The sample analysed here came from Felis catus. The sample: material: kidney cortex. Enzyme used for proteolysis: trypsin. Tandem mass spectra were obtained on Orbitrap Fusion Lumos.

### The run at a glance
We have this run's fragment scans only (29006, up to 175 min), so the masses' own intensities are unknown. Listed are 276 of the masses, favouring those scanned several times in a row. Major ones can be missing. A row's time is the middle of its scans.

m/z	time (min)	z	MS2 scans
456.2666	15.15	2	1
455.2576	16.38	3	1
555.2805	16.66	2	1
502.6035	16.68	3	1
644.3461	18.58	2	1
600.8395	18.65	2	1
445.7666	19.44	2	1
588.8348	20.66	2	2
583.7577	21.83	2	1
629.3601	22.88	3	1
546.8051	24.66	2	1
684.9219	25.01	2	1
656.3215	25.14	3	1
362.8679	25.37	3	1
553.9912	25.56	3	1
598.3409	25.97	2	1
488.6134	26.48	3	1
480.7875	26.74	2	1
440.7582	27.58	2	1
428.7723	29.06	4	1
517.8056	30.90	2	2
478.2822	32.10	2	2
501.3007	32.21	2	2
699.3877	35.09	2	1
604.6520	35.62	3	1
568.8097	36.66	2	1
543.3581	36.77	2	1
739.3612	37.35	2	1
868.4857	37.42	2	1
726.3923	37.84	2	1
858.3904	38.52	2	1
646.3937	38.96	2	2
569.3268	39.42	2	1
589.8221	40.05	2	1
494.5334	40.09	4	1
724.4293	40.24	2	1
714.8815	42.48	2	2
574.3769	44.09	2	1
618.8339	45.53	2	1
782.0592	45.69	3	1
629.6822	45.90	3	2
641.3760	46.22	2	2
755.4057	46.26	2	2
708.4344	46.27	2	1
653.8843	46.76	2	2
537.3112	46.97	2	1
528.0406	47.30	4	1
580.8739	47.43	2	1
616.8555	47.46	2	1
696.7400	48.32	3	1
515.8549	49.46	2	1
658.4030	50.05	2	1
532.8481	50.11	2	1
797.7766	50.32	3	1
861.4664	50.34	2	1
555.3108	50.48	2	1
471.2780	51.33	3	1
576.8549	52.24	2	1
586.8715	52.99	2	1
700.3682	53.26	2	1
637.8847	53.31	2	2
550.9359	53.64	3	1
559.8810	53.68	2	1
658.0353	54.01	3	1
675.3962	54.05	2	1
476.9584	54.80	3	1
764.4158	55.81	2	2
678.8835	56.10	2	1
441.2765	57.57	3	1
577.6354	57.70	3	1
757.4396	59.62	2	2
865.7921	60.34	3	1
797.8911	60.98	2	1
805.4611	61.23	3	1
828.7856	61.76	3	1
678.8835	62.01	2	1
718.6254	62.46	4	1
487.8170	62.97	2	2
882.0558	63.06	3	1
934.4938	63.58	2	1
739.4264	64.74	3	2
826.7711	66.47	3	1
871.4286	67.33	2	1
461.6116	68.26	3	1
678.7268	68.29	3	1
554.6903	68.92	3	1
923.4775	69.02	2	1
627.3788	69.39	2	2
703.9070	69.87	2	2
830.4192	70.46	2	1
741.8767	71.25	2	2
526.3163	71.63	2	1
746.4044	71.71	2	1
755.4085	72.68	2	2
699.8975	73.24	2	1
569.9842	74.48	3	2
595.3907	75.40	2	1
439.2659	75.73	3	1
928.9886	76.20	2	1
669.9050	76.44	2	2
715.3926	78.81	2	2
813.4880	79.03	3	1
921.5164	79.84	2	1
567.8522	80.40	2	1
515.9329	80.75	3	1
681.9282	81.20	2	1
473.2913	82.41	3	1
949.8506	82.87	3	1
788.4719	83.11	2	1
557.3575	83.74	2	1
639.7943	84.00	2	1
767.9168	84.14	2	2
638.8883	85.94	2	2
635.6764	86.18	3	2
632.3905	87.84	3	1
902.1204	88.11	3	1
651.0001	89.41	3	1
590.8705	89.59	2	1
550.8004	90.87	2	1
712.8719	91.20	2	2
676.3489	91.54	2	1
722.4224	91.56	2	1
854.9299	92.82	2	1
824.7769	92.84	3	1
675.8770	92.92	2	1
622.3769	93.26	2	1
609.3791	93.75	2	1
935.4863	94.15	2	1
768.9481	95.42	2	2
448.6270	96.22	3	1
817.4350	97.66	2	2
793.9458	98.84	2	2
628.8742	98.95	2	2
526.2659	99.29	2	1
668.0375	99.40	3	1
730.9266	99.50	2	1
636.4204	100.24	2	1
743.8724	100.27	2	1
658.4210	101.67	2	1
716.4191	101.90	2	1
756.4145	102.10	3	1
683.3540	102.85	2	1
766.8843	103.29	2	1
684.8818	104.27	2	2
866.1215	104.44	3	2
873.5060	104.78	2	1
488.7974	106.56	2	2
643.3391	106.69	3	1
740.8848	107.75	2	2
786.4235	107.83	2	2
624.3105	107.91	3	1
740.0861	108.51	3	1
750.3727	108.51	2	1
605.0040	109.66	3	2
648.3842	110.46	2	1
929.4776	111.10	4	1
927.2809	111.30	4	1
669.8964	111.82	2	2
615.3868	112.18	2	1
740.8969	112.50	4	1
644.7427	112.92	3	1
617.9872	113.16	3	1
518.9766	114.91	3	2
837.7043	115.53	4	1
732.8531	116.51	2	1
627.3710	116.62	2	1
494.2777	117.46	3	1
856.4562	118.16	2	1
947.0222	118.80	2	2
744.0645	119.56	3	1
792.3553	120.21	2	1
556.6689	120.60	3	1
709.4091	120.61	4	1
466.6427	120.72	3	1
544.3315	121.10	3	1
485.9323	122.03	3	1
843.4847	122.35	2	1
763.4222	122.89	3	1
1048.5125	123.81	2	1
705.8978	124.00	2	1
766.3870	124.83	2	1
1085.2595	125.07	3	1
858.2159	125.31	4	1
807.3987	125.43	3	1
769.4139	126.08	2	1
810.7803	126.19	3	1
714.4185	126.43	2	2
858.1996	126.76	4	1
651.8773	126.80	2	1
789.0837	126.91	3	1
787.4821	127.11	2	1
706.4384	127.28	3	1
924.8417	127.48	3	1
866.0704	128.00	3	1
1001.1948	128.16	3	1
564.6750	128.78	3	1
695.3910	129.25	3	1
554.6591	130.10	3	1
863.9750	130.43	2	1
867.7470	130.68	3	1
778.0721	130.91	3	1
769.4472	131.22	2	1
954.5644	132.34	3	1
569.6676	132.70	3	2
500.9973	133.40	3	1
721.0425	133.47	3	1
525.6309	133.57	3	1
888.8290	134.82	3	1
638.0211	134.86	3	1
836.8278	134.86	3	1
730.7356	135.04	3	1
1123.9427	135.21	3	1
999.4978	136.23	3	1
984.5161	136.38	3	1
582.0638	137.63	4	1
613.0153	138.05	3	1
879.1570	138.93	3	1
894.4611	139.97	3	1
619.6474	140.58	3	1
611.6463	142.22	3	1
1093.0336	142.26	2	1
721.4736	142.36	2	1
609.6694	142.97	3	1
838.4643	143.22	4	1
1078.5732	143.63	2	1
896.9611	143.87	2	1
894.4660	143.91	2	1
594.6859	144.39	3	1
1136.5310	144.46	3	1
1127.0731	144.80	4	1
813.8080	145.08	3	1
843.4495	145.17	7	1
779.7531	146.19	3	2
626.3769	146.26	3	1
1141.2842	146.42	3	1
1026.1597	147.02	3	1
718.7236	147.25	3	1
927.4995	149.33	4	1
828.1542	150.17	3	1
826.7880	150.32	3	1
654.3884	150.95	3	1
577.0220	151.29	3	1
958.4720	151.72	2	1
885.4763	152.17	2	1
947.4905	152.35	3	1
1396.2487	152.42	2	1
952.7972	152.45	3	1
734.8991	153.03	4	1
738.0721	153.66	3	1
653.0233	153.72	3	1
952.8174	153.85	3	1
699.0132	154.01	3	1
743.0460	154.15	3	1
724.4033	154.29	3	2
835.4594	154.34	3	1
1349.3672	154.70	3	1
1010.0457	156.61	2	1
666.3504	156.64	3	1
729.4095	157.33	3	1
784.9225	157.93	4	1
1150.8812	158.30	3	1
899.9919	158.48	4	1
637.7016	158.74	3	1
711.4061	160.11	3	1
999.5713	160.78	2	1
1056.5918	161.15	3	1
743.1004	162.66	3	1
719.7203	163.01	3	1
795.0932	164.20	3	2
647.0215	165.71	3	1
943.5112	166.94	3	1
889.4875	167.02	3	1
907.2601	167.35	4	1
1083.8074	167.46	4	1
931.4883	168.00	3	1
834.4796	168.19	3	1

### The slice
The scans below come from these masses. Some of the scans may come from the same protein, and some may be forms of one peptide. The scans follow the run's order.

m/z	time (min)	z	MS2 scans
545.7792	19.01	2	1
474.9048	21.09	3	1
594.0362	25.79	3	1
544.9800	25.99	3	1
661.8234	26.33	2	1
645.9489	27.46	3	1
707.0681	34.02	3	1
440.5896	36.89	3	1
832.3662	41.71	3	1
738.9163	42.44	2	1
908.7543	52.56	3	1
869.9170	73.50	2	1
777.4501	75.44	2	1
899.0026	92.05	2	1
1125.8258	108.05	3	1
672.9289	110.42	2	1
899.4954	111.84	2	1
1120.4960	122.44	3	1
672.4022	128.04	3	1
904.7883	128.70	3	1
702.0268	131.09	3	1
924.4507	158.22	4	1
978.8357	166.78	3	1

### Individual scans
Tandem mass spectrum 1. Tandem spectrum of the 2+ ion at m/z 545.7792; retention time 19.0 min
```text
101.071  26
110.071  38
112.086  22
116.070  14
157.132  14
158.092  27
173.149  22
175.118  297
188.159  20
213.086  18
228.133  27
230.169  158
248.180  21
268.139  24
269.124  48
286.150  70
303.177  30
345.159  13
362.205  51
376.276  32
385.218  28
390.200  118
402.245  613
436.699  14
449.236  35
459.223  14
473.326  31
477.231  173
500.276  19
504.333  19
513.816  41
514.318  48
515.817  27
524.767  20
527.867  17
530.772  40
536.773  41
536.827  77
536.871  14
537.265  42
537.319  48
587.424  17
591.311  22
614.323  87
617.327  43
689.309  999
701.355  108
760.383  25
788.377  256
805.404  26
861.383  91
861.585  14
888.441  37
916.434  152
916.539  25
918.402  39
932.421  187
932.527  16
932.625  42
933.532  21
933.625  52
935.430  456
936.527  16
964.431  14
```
Top candidate: [TMT6plex]-C[Carbamidomethyl]SPDVQR
How sure: 0.98
Lower-ranked matches: none
Peaks accounted for: 101.071 immonium Q; 112.086 immonium R-NH3; 158.092 y1-NH3; 175.118 y1; 213.086 int PD; 228.133 int VQ; 230.169 tag ion; 286.150 y2-NH3; 303.177 y2; 362.205 a1; 385.218 y3-NH3; 390.200 b1; 402.245 y3; 449.236 a2; 459.223 b2-H2O; 477.231 b2; 536.773 precursor-H2O++; 537.265 precursor-NH3++; 614.323 y5; 689.309 b4; 701.355 y6; 760.383 a5; 788.377 b5; 888.441 a6; 916.434 b6

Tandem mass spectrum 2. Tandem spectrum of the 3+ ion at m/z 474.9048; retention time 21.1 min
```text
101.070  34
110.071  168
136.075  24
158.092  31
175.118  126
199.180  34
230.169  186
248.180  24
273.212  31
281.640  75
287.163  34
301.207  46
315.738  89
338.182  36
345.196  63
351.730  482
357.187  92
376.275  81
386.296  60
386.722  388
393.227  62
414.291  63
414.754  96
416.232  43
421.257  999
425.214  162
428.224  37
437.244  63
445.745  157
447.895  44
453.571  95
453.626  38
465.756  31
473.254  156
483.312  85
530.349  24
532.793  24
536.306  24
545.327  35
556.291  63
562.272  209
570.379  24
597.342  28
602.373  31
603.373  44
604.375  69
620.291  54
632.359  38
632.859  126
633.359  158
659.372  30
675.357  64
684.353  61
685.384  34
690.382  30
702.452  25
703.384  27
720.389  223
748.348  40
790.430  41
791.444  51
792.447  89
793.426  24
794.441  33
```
Top candidate: [TMT6plex]-DAGM[Oxidation]QLHSYR
How sure: 0.75
Lower-ranked matches: something unlisted, 0.25
Peaks accounted for: 101.070 immonium Q; 110.071 immonium H; 136.075 immonium Y; 158.092 y1-NH3; 175.118 y1; 230.169 tag ion; 281.640 y4++; 338.182 y2; 345.196 b1; 416.232 b2; 425.214 y3; 453.571 precursor-CH4SO+++; 473.254 b3; 556.291 b4-CH4SO; 562.272 y4; 620.291 b4; 675.357 y5; 684.353 b5-CH4SO; 748.348 b5

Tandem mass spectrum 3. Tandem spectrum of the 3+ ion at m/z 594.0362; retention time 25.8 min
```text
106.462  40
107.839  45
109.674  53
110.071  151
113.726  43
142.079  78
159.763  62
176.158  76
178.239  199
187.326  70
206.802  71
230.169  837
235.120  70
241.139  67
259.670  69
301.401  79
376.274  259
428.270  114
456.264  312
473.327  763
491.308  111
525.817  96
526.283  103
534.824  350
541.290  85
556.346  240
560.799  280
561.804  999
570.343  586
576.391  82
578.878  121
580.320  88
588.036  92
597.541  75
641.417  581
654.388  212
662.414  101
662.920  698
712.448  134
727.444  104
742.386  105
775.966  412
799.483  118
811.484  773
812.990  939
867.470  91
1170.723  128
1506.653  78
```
Top candidate: [TMT6plex]-PEPAK[TMT6plex]SAPAPK[TMT6plex]
How sure: 0.99
Lower-ranked matches: none
Peaks accounted for: 230.169 tag ion; 376.274 y1; 428.270 a2; 456.264 b2; 473.327 y2; 491.308 b5++; 525.817 b6-H2O++; 534.824 b6++; 570.343 b7++; 578.878 y7++; 588.036 precursor-H2O+++; 641.417 y4; 654.388 b9++; 662.920 y9++; 712.448 y5; 727.444 y10++; 799.483 y6

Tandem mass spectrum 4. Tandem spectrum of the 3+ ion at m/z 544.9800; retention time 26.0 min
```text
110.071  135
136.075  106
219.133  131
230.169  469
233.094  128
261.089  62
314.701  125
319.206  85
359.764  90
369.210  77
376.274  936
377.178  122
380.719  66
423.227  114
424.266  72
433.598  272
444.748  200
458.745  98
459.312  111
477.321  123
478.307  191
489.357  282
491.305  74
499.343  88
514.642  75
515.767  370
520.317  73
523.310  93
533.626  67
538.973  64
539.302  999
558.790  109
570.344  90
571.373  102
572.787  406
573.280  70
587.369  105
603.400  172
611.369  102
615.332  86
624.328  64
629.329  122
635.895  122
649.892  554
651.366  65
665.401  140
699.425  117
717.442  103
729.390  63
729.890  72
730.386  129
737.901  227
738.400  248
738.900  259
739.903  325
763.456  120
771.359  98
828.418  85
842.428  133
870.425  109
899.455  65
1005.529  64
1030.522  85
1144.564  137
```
Top candidate: [TMT6plex]-RLEC[Carbamidomethyl]GANNIK[TMT6plex]
How sure: 0.99
Lower-ranked matches: none
Peaks accounted for: 230.169 tag ion; 314.701 b3++; 376.274 y1; 423.227 b5++; 458.745 b6++; 489.357 y2; 515.767 b7++; 538.973 precursor-H2O+++; 539.302 precursor-NH3+++; 558.790 y8-H2O++; 572.787 b8++; 603.400 y3; 611.369 b3-NH3; 615.332 y9-H2O++; 624.328 y9++; 629.329 b9++; 717.442 y4; 828.418 b5-NH3; 899.455 b6-NH3; 1005.529 y7; 1030.522 b7; 1144.564 b8

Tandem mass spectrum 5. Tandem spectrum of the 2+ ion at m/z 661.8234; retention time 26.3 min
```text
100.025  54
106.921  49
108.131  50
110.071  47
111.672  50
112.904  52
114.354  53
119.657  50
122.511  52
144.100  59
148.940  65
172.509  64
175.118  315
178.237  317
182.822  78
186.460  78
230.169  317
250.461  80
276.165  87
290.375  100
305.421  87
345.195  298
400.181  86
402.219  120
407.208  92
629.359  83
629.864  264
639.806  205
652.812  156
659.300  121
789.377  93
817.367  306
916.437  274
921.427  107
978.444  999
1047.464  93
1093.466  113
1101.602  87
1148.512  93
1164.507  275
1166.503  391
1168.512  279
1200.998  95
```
Top candidate: [TMT6plex]-DGPC[Carbamidomethyl]GTVMTR
How sure: 0.99
Lower-ranked matches: none
Peaks accounted for: 175.118 y1; 230.169 tag ion; 276.165 y2; 345.195 b1; 402.219 b2; 407.208 y3; 652.812 precursor-H2O++; 659.300 b4; 789.377 a6; 817.367 b6; 916.437 b7; 921.427 y8; 978.444 y9; 1047.464 b8; 1148.512 b9

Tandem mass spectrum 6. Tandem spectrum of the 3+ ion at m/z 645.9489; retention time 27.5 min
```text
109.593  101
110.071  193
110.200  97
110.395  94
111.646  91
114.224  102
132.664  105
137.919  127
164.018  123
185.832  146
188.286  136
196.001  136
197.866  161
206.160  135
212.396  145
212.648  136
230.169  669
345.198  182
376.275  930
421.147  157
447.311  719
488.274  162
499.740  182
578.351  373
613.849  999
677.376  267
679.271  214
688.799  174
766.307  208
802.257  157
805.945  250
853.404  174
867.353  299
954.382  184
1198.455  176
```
Top candidate: [TMT6plex]-C[Carbamidomethyl]C[Carbamidomethyl]ESTSEDC[Carbamidomethyl]MAK[TMT6plex]
How sure: 0.99
Lower-ranked matches: none
Peaks accounted for: 230.169 tag ion; 376.275 y1; 447.311 y2; 578.351 y3; 679.271 b3; 766.307 b4; 853.404 y5; 867.353 b5; 954.382 b6; 1198.455 b8

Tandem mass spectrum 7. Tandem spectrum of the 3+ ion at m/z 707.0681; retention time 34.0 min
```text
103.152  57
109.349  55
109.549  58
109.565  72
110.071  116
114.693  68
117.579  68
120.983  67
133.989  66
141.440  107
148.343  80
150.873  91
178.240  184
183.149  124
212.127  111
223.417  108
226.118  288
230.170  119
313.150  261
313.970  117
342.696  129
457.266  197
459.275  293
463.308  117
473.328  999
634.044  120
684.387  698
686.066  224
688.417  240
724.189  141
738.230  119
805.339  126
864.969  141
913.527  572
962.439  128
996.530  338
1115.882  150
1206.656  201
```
Top candidate: [TMT6plex]-TQPQPSQPLPQSQPK[TMT6plex]
How sure: 0.90
Lower-ranked matches: none
Peaks accounted for: 226.118 int QP; 230.170 tag ion; 313.150 int QPS; 457.266 y6++; 459.275 b2; 473.328 y2; 684.387 b4; 688.417 y4; 913.527 y6; 996.530 b7; 1206.656 b9

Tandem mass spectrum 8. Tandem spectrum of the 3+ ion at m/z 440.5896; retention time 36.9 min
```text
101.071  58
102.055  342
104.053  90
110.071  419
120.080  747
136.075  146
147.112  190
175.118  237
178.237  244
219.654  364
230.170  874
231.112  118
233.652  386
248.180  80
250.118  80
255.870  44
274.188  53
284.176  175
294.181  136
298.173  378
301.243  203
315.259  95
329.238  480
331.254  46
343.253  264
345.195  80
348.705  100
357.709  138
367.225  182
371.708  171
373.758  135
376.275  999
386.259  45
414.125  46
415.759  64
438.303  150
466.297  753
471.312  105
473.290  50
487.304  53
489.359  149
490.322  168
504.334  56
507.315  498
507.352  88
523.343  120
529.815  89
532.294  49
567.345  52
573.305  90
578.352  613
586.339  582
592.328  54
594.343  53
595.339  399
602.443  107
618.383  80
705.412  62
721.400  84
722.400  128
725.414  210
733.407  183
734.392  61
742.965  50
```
Top candidate: [TMT6plex]-VHEFAMK[TMT6plex]
How sure: 0.99
Lower-ranked matches: none
Peaks accounted for: 102.055 immonium E; 104.053 immonium M; 110.071 immonium H; 120.080 immonium F; 230.170 tag ion; 233.652 b2++; 298.173 b3++; 301.243 a1; 329.238 b1; 371.708 b4++; 376.275 y1; 438.303 a2; 466.297 b2; 507.315 y2; 567.345 a3; 578.352 y3; 595.339 b3; 725.414 y4

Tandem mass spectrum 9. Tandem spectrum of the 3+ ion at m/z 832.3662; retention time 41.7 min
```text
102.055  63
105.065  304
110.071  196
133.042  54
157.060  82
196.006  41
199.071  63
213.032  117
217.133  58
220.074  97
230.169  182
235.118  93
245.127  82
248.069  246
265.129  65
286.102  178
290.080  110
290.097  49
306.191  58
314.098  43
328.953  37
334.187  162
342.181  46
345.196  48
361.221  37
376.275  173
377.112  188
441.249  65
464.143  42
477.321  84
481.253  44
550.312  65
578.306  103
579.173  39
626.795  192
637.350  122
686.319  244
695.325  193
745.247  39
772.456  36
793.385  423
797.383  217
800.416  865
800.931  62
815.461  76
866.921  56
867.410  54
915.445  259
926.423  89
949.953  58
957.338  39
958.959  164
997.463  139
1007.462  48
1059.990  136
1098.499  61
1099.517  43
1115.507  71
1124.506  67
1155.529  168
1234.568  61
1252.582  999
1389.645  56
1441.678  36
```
Top candidate: SC[Carbamidomethyl]ESDSPFPVHPGTAEC[Carbamidomethyl]C[Carbamidomethyl]TK[TMT6plex]
How sure: 0.99
Lower-ranked matches: none
Peaks accounted for: 102.055 immonium E; 110.071 immonium H; 133.042 immonium C(cam); 217.133 int PF-CO; 220.074 a2; 230.169 tag ion; 235.118 int HP; 245.127 int PF; 248.069 b2; 290.080 int C[Carbamidomethyl]E; 290.097 int SDS; 334.187 int PVH; 342.181 int PFP; 376.275 y1; 377.112 b3; 441.249 int PFPV; 464.143 b4; 477.321 y2; 481.253 int FPVH; 578.306 int PFPVH; 579.173 b5; 626.795 y9++; 637.350 y3; 686.319 y10-H2O++; 695.325 y10++; 745.247 b7-H2O; 793.385 y12++; 797.383 y4; 866.921 y13++; 915.445 y14++; 926.423 y5; 949.953 y15-H2O++; 958.959 y15++; 997.463 y6; 1007.462 y16-H2O++; 1059.990 y17++; 1098.499 y7; 1115.507 y18-H2O++; 1124.506 y18++; 1155.529 y8; 1234.568 y9-H2O; 1252.582 y9; 1389.645 y10

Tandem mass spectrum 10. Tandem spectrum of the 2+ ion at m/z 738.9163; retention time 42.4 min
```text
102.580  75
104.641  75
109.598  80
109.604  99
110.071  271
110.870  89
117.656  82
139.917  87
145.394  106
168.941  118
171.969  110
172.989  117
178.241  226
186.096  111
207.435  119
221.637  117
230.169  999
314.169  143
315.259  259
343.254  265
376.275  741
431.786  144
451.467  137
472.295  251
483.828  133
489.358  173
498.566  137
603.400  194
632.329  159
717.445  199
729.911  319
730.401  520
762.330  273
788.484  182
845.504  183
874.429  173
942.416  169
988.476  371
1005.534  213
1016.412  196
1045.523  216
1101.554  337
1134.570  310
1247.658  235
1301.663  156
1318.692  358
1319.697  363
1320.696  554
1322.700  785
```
Relative to scan 4, the neutral mass is about 156.10 Da lighter. Recurring here: scan 4's y1, y2, y3, y4 and y7. Shifted by that mass: scan 4's b7 to 874.429 (b6 here), b8 to 988.476 (b7 here).
Top candidate: [TMT6plex]-LEC[Carbamidomethyl]GANNIK[TMT6plex]
How sure: 0.99
Lower-ranked matches: none
Peaks accounted for: 230.169 tag ion; 315.259 a1; 343.254 b1; 376.275 y1; 472.295 b2; 489.358 y2; 603.400 y3; 632.329 b3; 717.445 y4; 729.911 precursor-H2O++; 730.401 precursor-NH3++; 788.484 y5; 845.504 y6; 874.429 b6; 988.476 b7; 1005.534 y7; 1101.554 b8; 1134.570 y8

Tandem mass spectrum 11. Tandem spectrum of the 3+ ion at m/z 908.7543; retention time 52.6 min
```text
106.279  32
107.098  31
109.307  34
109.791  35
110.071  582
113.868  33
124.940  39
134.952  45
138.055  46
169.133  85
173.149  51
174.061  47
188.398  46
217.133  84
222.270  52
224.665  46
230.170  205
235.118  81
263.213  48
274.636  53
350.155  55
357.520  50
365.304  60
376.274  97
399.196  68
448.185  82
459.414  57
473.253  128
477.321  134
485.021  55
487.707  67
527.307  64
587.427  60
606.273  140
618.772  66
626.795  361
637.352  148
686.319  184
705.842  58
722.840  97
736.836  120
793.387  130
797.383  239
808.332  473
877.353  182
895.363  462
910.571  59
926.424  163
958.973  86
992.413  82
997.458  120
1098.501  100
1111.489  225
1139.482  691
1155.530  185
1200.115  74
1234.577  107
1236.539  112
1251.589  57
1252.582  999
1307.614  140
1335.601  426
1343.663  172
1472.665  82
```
Against scan 9, the neutral mass is about 229.16 Da heavier. Recurring here: scan 9's y4, y5, y6, y7, y8, y9, y9++ and y12++. Shifted by that mass: that scan's b3 to 606.273, b5 to 808.332.
Top candidate: [TMT6plex]-SC[Carbamidomethyl]ESDSPFPVHPGTAEC[Carbamidomethyl]C[Carbamidomethyl]TK[TMT6plex]
How sure: 0.99
Lower-ranked matches: none
Peaks accounted for: 110.071 immonium H; 230.170 tag ion; 235.118 int HP; 376.274 y1; 399.196 y4++; 477.321 y2; 606.273 b3; 626.795 y9++; 637.352 y3; 686.319 y10-H2O++; 736.836 b11++; 793.387 y12++; 797.383 y4; 808.332 b5; 877.353 b6-H2O; 895.363 b6; 926.424 y5; 992.413 b7; 997.458 y6; 1098.501 y7; 1111.489 a8; 1139.482 b8; 1155.530 y8; 1234.577 y9-H2O; 1236.539 b9; 1252.582 y9; 1307.614 a10; 1335.601 b10; 1472.665 b11

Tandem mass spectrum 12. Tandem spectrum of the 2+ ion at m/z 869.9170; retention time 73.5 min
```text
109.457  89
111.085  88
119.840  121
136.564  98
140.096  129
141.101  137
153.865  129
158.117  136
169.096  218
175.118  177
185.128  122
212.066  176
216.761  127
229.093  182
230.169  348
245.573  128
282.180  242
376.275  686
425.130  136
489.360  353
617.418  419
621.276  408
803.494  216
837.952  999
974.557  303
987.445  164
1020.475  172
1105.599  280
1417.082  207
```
Top candidate: none found

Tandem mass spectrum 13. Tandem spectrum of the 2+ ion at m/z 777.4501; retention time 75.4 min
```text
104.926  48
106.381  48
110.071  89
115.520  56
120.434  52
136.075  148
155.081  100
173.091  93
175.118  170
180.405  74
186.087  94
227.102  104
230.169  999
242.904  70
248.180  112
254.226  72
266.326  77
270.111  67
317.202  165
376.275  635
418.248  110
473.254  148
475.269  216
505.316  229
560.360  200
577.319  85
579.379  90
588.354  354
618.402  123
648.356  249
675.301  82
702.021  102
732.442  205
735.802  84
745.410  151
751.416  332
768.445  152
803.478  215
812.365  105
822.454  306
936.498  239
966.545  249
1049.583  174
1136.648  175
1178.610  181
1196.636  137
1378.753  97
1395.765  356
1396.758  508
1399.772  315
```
Top candidate: [TMT6plex]-STGLYANLEK[TMT6plex]
How sure: 0.99
Lower-ranked matches: none
Peaks accounted for: 136.075 immonium Y; 186.087 int AN; 230.169 tag ion; 317.202 b1; 376.275 y1; 418.248 b2; 475.269 b3; 505.316 y2; 560.360 a4; 588.354 b4; 618.402 y3; 732.442 y4; 751.416 b5; 768.445 precursor-H2O++; 803.478 y5; 822.454 b6; 936.498 b7; 966.545 y6; 1049.583 b8; 1136.648 y8; 1178.610 b9

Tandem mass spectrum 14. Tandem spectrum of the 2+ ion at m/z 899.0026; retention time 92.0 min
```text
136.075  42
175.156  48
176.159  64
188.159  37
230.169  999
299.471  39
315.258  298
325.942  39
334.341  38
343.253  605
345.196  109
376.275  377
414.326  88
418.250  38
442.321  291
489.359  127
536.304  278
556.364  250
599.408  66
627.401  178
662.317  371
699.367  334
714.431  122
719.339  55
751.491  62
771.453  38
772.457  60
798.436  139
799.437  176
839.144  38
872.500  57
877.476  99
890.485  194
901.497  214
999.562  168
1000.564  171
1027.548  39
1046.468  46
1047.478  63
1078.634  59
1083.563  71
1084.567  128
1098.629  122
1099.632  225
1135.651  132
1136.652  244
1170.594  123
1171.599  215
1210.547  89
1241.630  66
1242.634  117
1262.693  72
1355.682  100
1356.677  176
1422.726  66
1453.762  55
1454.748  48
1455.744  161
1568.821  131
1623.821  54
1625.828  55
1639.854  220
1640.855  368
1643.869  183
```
Top candidate: [TMT6plex]-LVNASGEVVYC[Carbamidomethyl]K[TMT6plex]
How sure: 0.99
Lower-ranked matches: none
Peaks accounted for: 136.075 immonium Y; 230.169 tag ion; 315.258 a1; 343.253 b1; 376.275 y1; 414.326 a2; 442.321 b2; 536.304 y2; 556.364 b3; 599.408 a4; 627.401 b4; 699.367 y3; 714.431 b5; 771.453 b6; 798.436 y4; 890.485 precursor-NH3++; 999.562 b8; 1000.564 b8 iso1; 1083.563 y7; 1098.629 b9; 1170.594 y8; 1241.630 y9; 1355.682 y10; 1454.748 y11

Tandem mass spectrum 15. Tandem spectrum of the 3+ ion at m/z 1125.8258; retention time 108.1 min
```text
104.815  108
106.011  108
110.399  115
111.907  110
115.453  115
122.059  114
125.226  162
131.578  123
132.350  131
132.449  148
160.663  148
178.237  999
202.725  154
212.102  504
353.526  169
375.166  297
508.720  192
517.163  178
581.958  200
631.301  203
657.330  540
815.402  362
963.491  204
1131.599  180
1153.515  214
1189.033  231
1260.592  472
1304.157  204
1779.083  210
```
Top candidate: [TMT6plex]-DGPMC[Carbamidomethyl]M[Oxidation]VDNQGGAPNYYPNSFSAPQEQR
How sure: 0.35
Lower-ranked matches: [TMT6plex]-DGPM[Oxidation]C[Carbamidomethyl]MVDNQGGAPNYYPNSFSAPQEQR, 0.25; something unlisted, 0.40
The doubt is over which residue is modified.
Peaks accounted for, assuming the first: 657.330 y5; 815.402 y7; 1260.592 y11

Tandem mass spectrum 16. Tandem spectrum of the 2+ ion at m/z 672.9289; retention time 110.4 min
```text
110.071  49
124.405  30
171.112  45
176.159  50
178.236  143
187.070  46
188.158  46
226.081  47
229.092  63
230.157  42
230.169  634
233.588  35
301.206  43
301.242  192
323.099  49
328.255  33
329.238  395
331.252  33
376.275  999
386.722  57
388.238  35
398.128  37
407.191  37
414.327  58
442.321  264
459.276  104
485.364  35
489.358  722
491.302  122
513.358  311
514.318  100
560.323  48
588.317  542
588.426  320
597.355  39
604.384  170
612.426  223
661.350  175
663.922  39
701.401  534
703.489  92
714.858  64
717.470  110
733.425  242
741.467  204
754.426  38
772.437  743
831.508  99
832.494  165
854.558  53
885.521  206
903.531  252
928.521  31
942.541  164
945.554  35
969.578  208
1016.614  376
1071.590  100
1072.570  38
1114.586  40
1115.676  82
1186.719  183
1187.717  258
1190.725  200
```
Top candidate: [TMT6plex]-VLADEVLK[TMT6plex]
How sure: 0.50
Lower-ranked matches: [TMT6plex]-VALDEVLK[TMT6plex], 0.25; something unlisted, 0.25
These differ by one swap of neighbours.
Peaks accounted for, assuming the first: 187.070 int AD; 230.169 tag ion; 301.242 a1; 329.238 b1; 376.275 y1; 414.327 a2; 442.321 b2; 485.364 a3; 489.358 y2; 513.358 b3; 588.426 y3; 663.922 precursor-H2O++; 717.470 y4; 832.494 y5; 885.521 y6-H2O; 903.531 y6; 969.578 b7; 1016.614 y7

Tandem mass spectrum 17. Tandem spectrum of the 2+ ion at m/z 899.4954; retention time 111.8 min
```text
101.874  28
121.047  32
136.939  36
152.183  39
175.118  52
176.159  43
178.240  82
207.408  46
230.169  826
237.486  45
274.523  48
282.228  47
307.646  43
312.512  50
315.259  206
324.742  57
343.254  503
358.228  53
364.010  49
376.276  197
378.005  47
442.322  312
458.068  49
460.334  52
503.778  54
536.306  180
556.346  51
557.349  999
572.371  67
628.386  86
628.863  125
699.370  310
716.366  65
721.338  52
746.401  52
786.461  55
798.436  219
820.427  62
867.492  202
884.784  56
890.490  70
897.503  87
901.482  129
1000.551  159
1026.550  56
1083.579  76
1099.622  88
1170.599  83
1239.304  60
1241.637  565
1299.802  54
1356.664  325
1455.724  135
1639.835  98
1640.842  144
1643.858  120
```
Relative to scan 14, the neutral mass is about 0.99 Da heavier. Shared peaks include that scan's b2, y1, y2, y3, y4, y7, y8 and y9. Shifted by that mass: that scan's b3 to 557.349, b4 to 628.386, b8 to 1000.551, b9 to 1099.622, y10 to 1356.664.
Top candidate: [TMT6plex]-LVN[Deamidated]ASGEVVYC[Carbamidomethyl]K[TMT6plex]
How sure: 0.99
Lower-ranked matches: none
Peaks accounted for: 230.169 tag ion; 315.259 a1; 343.254 b1; 376.276 y1; 442.322 b2; 536.306 y2; 557.349 b3; 628.386 b4; 699.370 y3; 798.436 y4; 890.490 precursor-H2O++; 897.503 y5; 901.482 b7; 1000.551 b8; 1026.550 y6; 1083.579 y7; 1099.622 b9; 1170.599 y8; 1241.637 y9; 1356.664 y10; 1455.724 y11

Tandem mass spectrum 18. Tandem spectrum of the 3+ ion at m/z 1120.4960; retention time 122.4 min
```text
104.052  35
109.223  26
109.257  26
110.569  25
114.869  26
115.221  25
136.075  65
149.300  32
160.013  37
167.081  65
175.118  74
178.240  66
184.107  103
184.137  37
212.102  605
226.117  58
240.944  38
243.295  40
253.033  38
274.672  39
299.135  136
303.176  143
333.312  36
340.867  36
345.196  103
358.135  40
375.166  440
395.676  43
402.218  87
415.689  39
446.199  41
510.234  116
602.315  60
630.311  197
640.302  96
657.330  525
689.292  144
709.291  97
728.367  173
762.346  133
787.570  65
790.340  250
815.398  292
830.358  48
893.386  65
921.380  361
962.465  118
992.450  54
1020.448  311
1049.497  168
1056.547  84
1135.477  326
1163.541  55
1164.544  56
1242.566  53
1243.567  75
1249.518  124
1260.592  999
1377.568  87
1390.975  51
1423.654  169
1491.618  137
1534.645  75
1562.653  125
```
Top candidate: [TMT6plex]-DGPMC[Carbamidomethyl]MVDNQGGAPNYYPNSFSAPQEQR
How sure: 0.99
Lower-ranked matches: none
Peaks accounted for: 104.052 immonium M; 136.075 immonium Y; 175.118 y1; 184.107 int PN-CO; 212.102 int PN; 226.117 int PQ; 299.135 int PNS; 303.176 y2; 345.196 b1; 358.135 int DNQ; 375.166 int PNY; 402.218 b2; 446.199 int APNY; 602.315 a4; 630.311 b4; 640.302 y5-NH3; 657.330 y5; 728.367 y6; 762.346 a5; 790.340 b5; 815.398 y7; 893.386 a6; 921.380 b6; 962.465 y8; 992.450 a7; 1020.448 b7; 1049.497 y9; 1135.477 b8; 1163.541 y10; 1164.544 y10 iso1; 1243.567 y11-NH3; 1249.518 b9; 1260.592 y11; 1377.568 b10; 1423.654 y12; 1491.618 b12; 1562.653 b13

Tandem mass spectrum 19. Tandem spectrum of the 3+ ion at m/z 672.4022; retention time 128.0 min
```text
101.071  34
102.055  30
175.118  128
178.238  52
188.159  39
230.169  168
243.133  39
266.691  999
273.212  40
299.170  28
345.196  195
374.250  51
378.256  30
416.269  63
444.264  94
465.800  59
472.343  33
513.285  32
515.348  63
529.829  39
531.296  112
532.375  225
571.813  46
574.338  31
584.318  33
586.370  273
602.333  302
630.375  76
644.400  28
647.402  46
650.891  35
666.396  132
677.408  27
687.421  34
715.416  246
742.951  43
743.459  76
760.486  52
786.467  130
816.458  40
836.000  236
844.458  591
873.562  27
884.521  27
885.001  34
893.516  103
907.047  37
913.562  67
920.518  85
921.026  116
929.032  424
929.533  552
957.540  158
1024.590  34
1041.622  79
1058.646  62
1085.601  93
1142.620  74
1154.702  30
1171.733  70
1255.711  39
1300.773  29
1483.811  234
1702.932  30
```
Top candidate: [TMT6plex]-DVSALELQGLIDK[TMT6plex]R
How sure: 0.99
Lower-ranked matches: none
Peaks accounted for: 101.071 immonium Q; 102.055 immonium E; 175.118 y1; 230.169 tag ion; 243.133 int LE; 266.691 y2++; 299.170 int LQG; 345.196 b1; 416.269 a2; 444.264 b2; 465.800 y6++; 513.285 b3-H2O; 515.348 y2-NH3; 529.829 y7++; 531.296 b3; 532.375 y2; 574.338 a4; 584.318 b4-H2O; 586.370 y8++; 602.333 b4; 630.375 y3-NH3; 647.402 y3; 650.891 y9++; 666.396 precursor-H2O+++; 687.421 a5; 715.416 b5; 742.951 y11++; 743.459 y4-NH3; 760.486 y4; 786.467 y12++; 816.458 a6; 836.000 y13++; 844.458 b6; 873.562 y5; 913.562 y6-NH3; 957.540 b7; 1041.622 y7-NH3; 1058.646 y7; 1085.601 b8; 1142.620 b9; 1154.702 y8-NH3; 1171.733 y8; 1255.711 b10; 1300.773 y9; 1483.811 b12

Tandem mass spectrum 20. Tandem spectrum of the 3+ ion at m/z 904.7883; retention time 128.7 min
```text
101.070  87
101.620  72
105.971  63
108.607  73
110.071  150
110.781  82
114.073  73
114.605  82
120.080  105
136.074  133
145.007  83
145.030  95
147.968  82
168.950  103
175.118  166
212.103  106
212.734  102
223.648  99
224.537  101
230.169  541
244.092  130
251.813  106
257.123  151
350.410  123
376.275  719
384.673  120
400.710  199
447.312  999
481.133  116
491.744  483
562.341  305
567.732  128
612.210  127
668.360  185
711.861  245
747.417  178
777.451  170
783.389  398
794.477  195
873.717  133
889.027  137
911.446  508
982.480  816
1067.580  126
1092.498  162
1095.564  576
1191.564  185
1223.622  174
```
Top candidate: [TMT6plex]-QFYDQALQQAVVDDDANN[Deamidated]AK[TMT6plex]
How sure: 0.98
Lower-ranked matches: none
Peaks accounted for: 101.070 immonium Q; 120.080 immonium F; 136.074 immonium Y; 230.169 tag ion; 244.092 int DQ; 257.123 int QQ; 376.275 y1; 447.312 y2; 562.341 y3; 668.360 b3; 747.417 y5; 783.389 b4; 911.446 b5; 982.480 b6; 1092.498 y8; 1095.564 b7; 1191.564 y9; 1223.622 b8

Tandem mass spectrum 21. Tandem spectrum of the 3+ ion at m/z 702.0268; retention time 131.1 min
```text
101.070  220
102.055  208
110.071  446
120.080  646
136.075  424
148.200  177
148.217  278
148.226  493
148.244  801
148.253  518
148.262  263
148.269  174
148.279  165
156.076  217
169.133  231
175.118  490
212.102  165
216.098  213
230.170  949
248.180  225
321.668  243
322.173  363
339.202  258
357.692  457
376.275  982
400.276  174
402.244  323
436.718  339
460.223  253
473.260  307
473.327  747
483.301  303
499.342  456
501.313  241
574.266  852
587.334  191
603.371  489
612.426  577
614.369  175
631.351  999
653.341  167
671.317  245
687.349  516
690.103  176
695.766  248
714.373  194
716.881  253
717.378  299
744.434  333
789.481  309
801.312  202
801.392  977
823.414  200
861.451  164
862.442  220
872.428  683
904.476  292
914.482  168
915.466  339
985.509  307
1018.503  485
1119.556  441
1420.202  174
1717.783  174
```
Top candidate: [TMT6plex]-DDNINALTNC[Carbamidomethyl]ITQLNR
How sure: 0.99
Lower-ranked matches: none
Peaks accounted for: 101.070 immonium Q; 175.118 y1; 230.170 tag ion; 402.244 y3; 460.223 b2; 574.266 b3; 631.351 y5; 687.349 b4; 744.434 y6; 801.392 b5; 872.428 b6; 985.509 b7; 1018.503 y8; 1119.556 y9

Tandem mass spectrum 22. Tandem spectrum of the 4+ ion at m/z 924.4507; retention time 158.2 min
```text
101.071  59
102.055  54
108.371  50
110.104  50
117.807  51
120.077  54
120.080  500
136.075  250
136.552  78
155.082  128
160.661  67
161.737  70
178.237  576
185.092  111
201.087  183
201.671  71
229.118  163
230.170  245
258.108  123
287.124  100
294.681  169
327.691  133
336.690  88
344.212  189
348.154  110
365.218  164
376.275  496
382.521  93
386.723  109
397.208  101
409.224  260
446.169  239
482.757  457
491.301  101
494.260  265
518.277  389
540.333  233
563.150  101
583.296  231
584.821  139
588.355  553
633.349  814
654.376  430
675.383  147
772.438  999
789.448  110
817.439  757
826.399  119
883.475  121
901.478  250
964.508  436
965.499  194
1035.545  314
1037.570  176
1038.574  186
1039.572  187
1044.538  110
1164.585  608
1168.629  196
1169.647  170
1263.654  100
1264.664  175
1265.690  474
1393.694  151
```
Top candidate: [TMT6plex]-NPVNYFAEVEQMAFDPSNM[Oxidation]PPGIEPSPDK[TMT6plex]
How sure: 0.75
Lower-ranked matches: [TMT6plex]-NPVNYFAEVEQM[Oxidation]AFDPSNMPPGIEPSPDK[TMT6plex], 0.25
The doubt is over which residue is modified.
Peaks accounted for, assuming the first: 101.071 immonium Q; 102.055 immonium E; 120.080 immonium F; 136.075 immonium Y; 155.082 int PG; 185.092 int PS; 201.087 int AE; 229.118 int EV; 230.170 tag ion; 258.108 int EQ; 294.681 y3++; 344.212 b1; 348.154 int FAE; 365.218 int PPGI; 376.275 y1; 386.723 y5++; 397.208 int PGIE; 446.169 int PSNM[Oxidation]; 491.301 y2; 494.260 int PPGIE; 540.333 b3; 584.821 y9++; 588.355 y3; 633.349 y10++; 654.376 b4; 675.383 y4; 772.438 y5; 789.448 a5; 817.439 b5; 883.475 y6-H2O; 901.478 y6; 964.508 b6; 1035.545 b7; 1164.585 b8; 1168.629 y9; 1263.654 b9; 1265.690 y10

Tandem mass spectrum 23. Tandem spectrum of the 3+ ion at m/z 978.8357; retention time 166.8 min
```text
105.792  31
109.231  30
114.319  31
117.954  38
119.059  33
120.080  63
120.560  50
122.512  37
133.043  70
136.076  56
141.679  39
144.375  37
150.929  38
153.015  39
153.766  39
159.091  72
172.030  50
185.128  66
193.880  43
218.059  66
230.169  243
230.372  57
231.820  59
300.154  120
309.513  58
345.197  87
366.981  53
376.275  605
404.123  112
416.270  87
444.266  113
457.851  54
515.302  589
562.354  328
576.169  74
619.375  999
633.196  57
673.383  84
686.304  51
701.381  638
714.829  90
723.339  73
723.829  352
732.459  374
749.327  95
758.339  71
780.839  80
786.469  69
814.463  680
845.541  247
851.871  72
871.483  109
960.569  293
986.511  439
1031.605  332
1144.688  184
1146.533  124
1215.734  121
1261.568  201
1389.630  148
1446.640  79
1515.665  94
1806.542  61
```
Top candidate: [TMT6plex]-DVAWLGDC[Carbamidomethyl]DQGC[Carbamidomethyl]LALADLLGWK[TMT6plex]
How sure: 0.99
Lower-ranked matches: none
Peaks accounted for: 133.043 immonium C(cam); 159.091 immonium W; 185.128 int LA; 218.059 int GC[Carbamidomethyl]; 230.169 tag ion; 300.154 int LAD; 345.197 b1; 376.275 y1; 404.123 int C[Carbamidomethyl]DQ; 416.270 a2; 444.266 b2; 515.302 b3; 562.354 y2; 619.375 y3; 673.383 a4; 701.381 b4; 732.459 y4; 786.469 a5; 814.463 b5; 845.541 y5; 871.483 b6; 960.569 y6; 986.511 b7; 1031.605 y7; 1144.688 y8; 1146.533 b8; 1215.734 y9; 1261.568 b9; 1389.630 b10; 1446.640 b11

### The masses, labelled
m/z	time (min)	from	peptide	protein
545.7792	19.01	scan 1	[TMT6plex]-C[Carbamidomethyl]SPDVQR	CAT
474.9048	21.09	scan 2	[TMT6plex]-DAGM[Oxidation]QLHSYR (uncertain)	-
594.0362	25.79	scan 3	[TMT6plex]-PEPAK[TMT6plex]SAPAPK[TMT6plex]	H2BC4
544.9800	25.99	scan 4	[TMT6plex]-RLEC[Carbamidomethyl]GANNIK[TMT6plex]	UMOD
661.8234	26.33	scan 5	[TMT6plex]-DGPC[Carbamidomethyl]GTVMTR	UMOD
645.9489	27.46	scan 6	[TMT6plex]-C[Carbamidomethyl]C[Carbamidomethyl]ESTSEDC[Carbamidomethyl]MAK[TMT6plex]	Vitamin D-binding protein (A0ABI7XRM3)
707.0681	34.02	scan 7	[TMT6plex]-TQPQPSQPLPQSQPK[TMT6plex]	AAK1
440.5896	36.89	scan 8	[TMT6plex]-VHEFAMK[TMT6plex]	AMDHD1
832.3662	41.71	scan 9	SC[Carbamidomethyl]ESDSPFPVHPGTAEC[Carbamidomethyl]C[Carbamidomethyl]TK[TMT6plex]	Vitamin D-binding protein (A0ABI7XRM3)
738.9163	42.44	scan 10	[TMT6plex]-LEC[Carbamidomethyl]GANNIK[TMT6plex]	UMOD
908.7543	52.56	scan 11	[TMT6plex]-SC[Carbamidomethyl]ESDSPFPVHPGTAEC[Carbamidomethyl]C[Carbamidomethyl]TK[TMT6plex]	Vitamin D-binding protein (A0ABI7XRM3)
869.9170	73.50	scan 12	unknown	-
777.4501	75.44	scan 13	[TMT6plex]-STGLYANLEK[TMT6plex]	SIRT2
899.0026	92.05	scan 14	[TMT6plex]-LVNASGEVVYC[Carbamidomethyl]K[TMT6plex]	CAT
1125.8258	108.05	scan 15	[TMT6plex]-DGPMC[Carbamidomethyl]M[Oxidation]VDNQGGAPNYYPNSFSAPQEQR (only a guess)	CAT, if the peptide is right
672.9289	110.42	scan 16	[TMT6plex]-VLADEVLK[TMT6plex] (only a guess)	-
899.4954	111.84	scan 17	[TMT6plex]-LVN[Deamidated]ASGEVVYC[Carbamidomethyl]K[TMT6plex]	CAT
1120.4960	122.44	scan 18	[TMT6plex]-DGPMC[Carbamidomethyl]MVDNQGGAPNYYPNSFSAPQEQR	CAT
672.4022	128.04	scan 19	[TMT6plex]-DVSALELQGLIDK[TMT6plex]R	Vitamin D-binding protein (A0ABI7XRM3)
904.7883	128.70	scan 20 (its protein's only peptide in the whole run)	[TMT6plex]-QFYDQALQQAVVDDDANN[Deamidated]AK[TMT6plex]	CD81 (rests on one peptide)
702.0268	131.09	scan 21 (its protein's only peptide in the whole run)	[TMT6plex]-DDNINALTNC[Carbamidomethyl]ITQLNR	MIA3 (rests on one peptide)
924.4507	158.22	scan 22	[TMT6plex]-NPVNYFAEVEQMAFDPSNM[Oxidation]PPGIEPSPDK[TMT6plex] (site uncertain)	CAT
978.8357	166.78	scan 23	[TMT6plex]-DVAWLGDC[Carbamidomethyl]DQGC[Carbamidomethyl]LALADLLGWK[TMT6plex]	SIRT2

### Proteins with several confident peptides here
- Scans 1, 14, 17, 18 and 22: 4 peptides of Catalase (CAT, A0ABI7Z787). These scans cover residues 272-283, 371-399, 439-466 and 475-481 of its 577 residues. Scan 15 may belong here too.
- Scans 4, 5 and 10: 3 peptides of Uromodulin (UMOD, A0ABI7Z939). These scans cover residues 333-342 and 387-396 of its 642 residues.
- Scans 6, 9, 11 and 19: 3 peptides of Vitamin D-binding protein (GC, A0ABI7XRM3). These scans cover residues 95-114, 265-276 and 432-445 of its 474 residues.
- Scans 13 and 23: 2 peptides of NAD-dependent protein deacetylase sirtuin-2 (SIRT2, A0ABI8A887). These scans cover residues 144-153 and 361-382 of its 434 residues.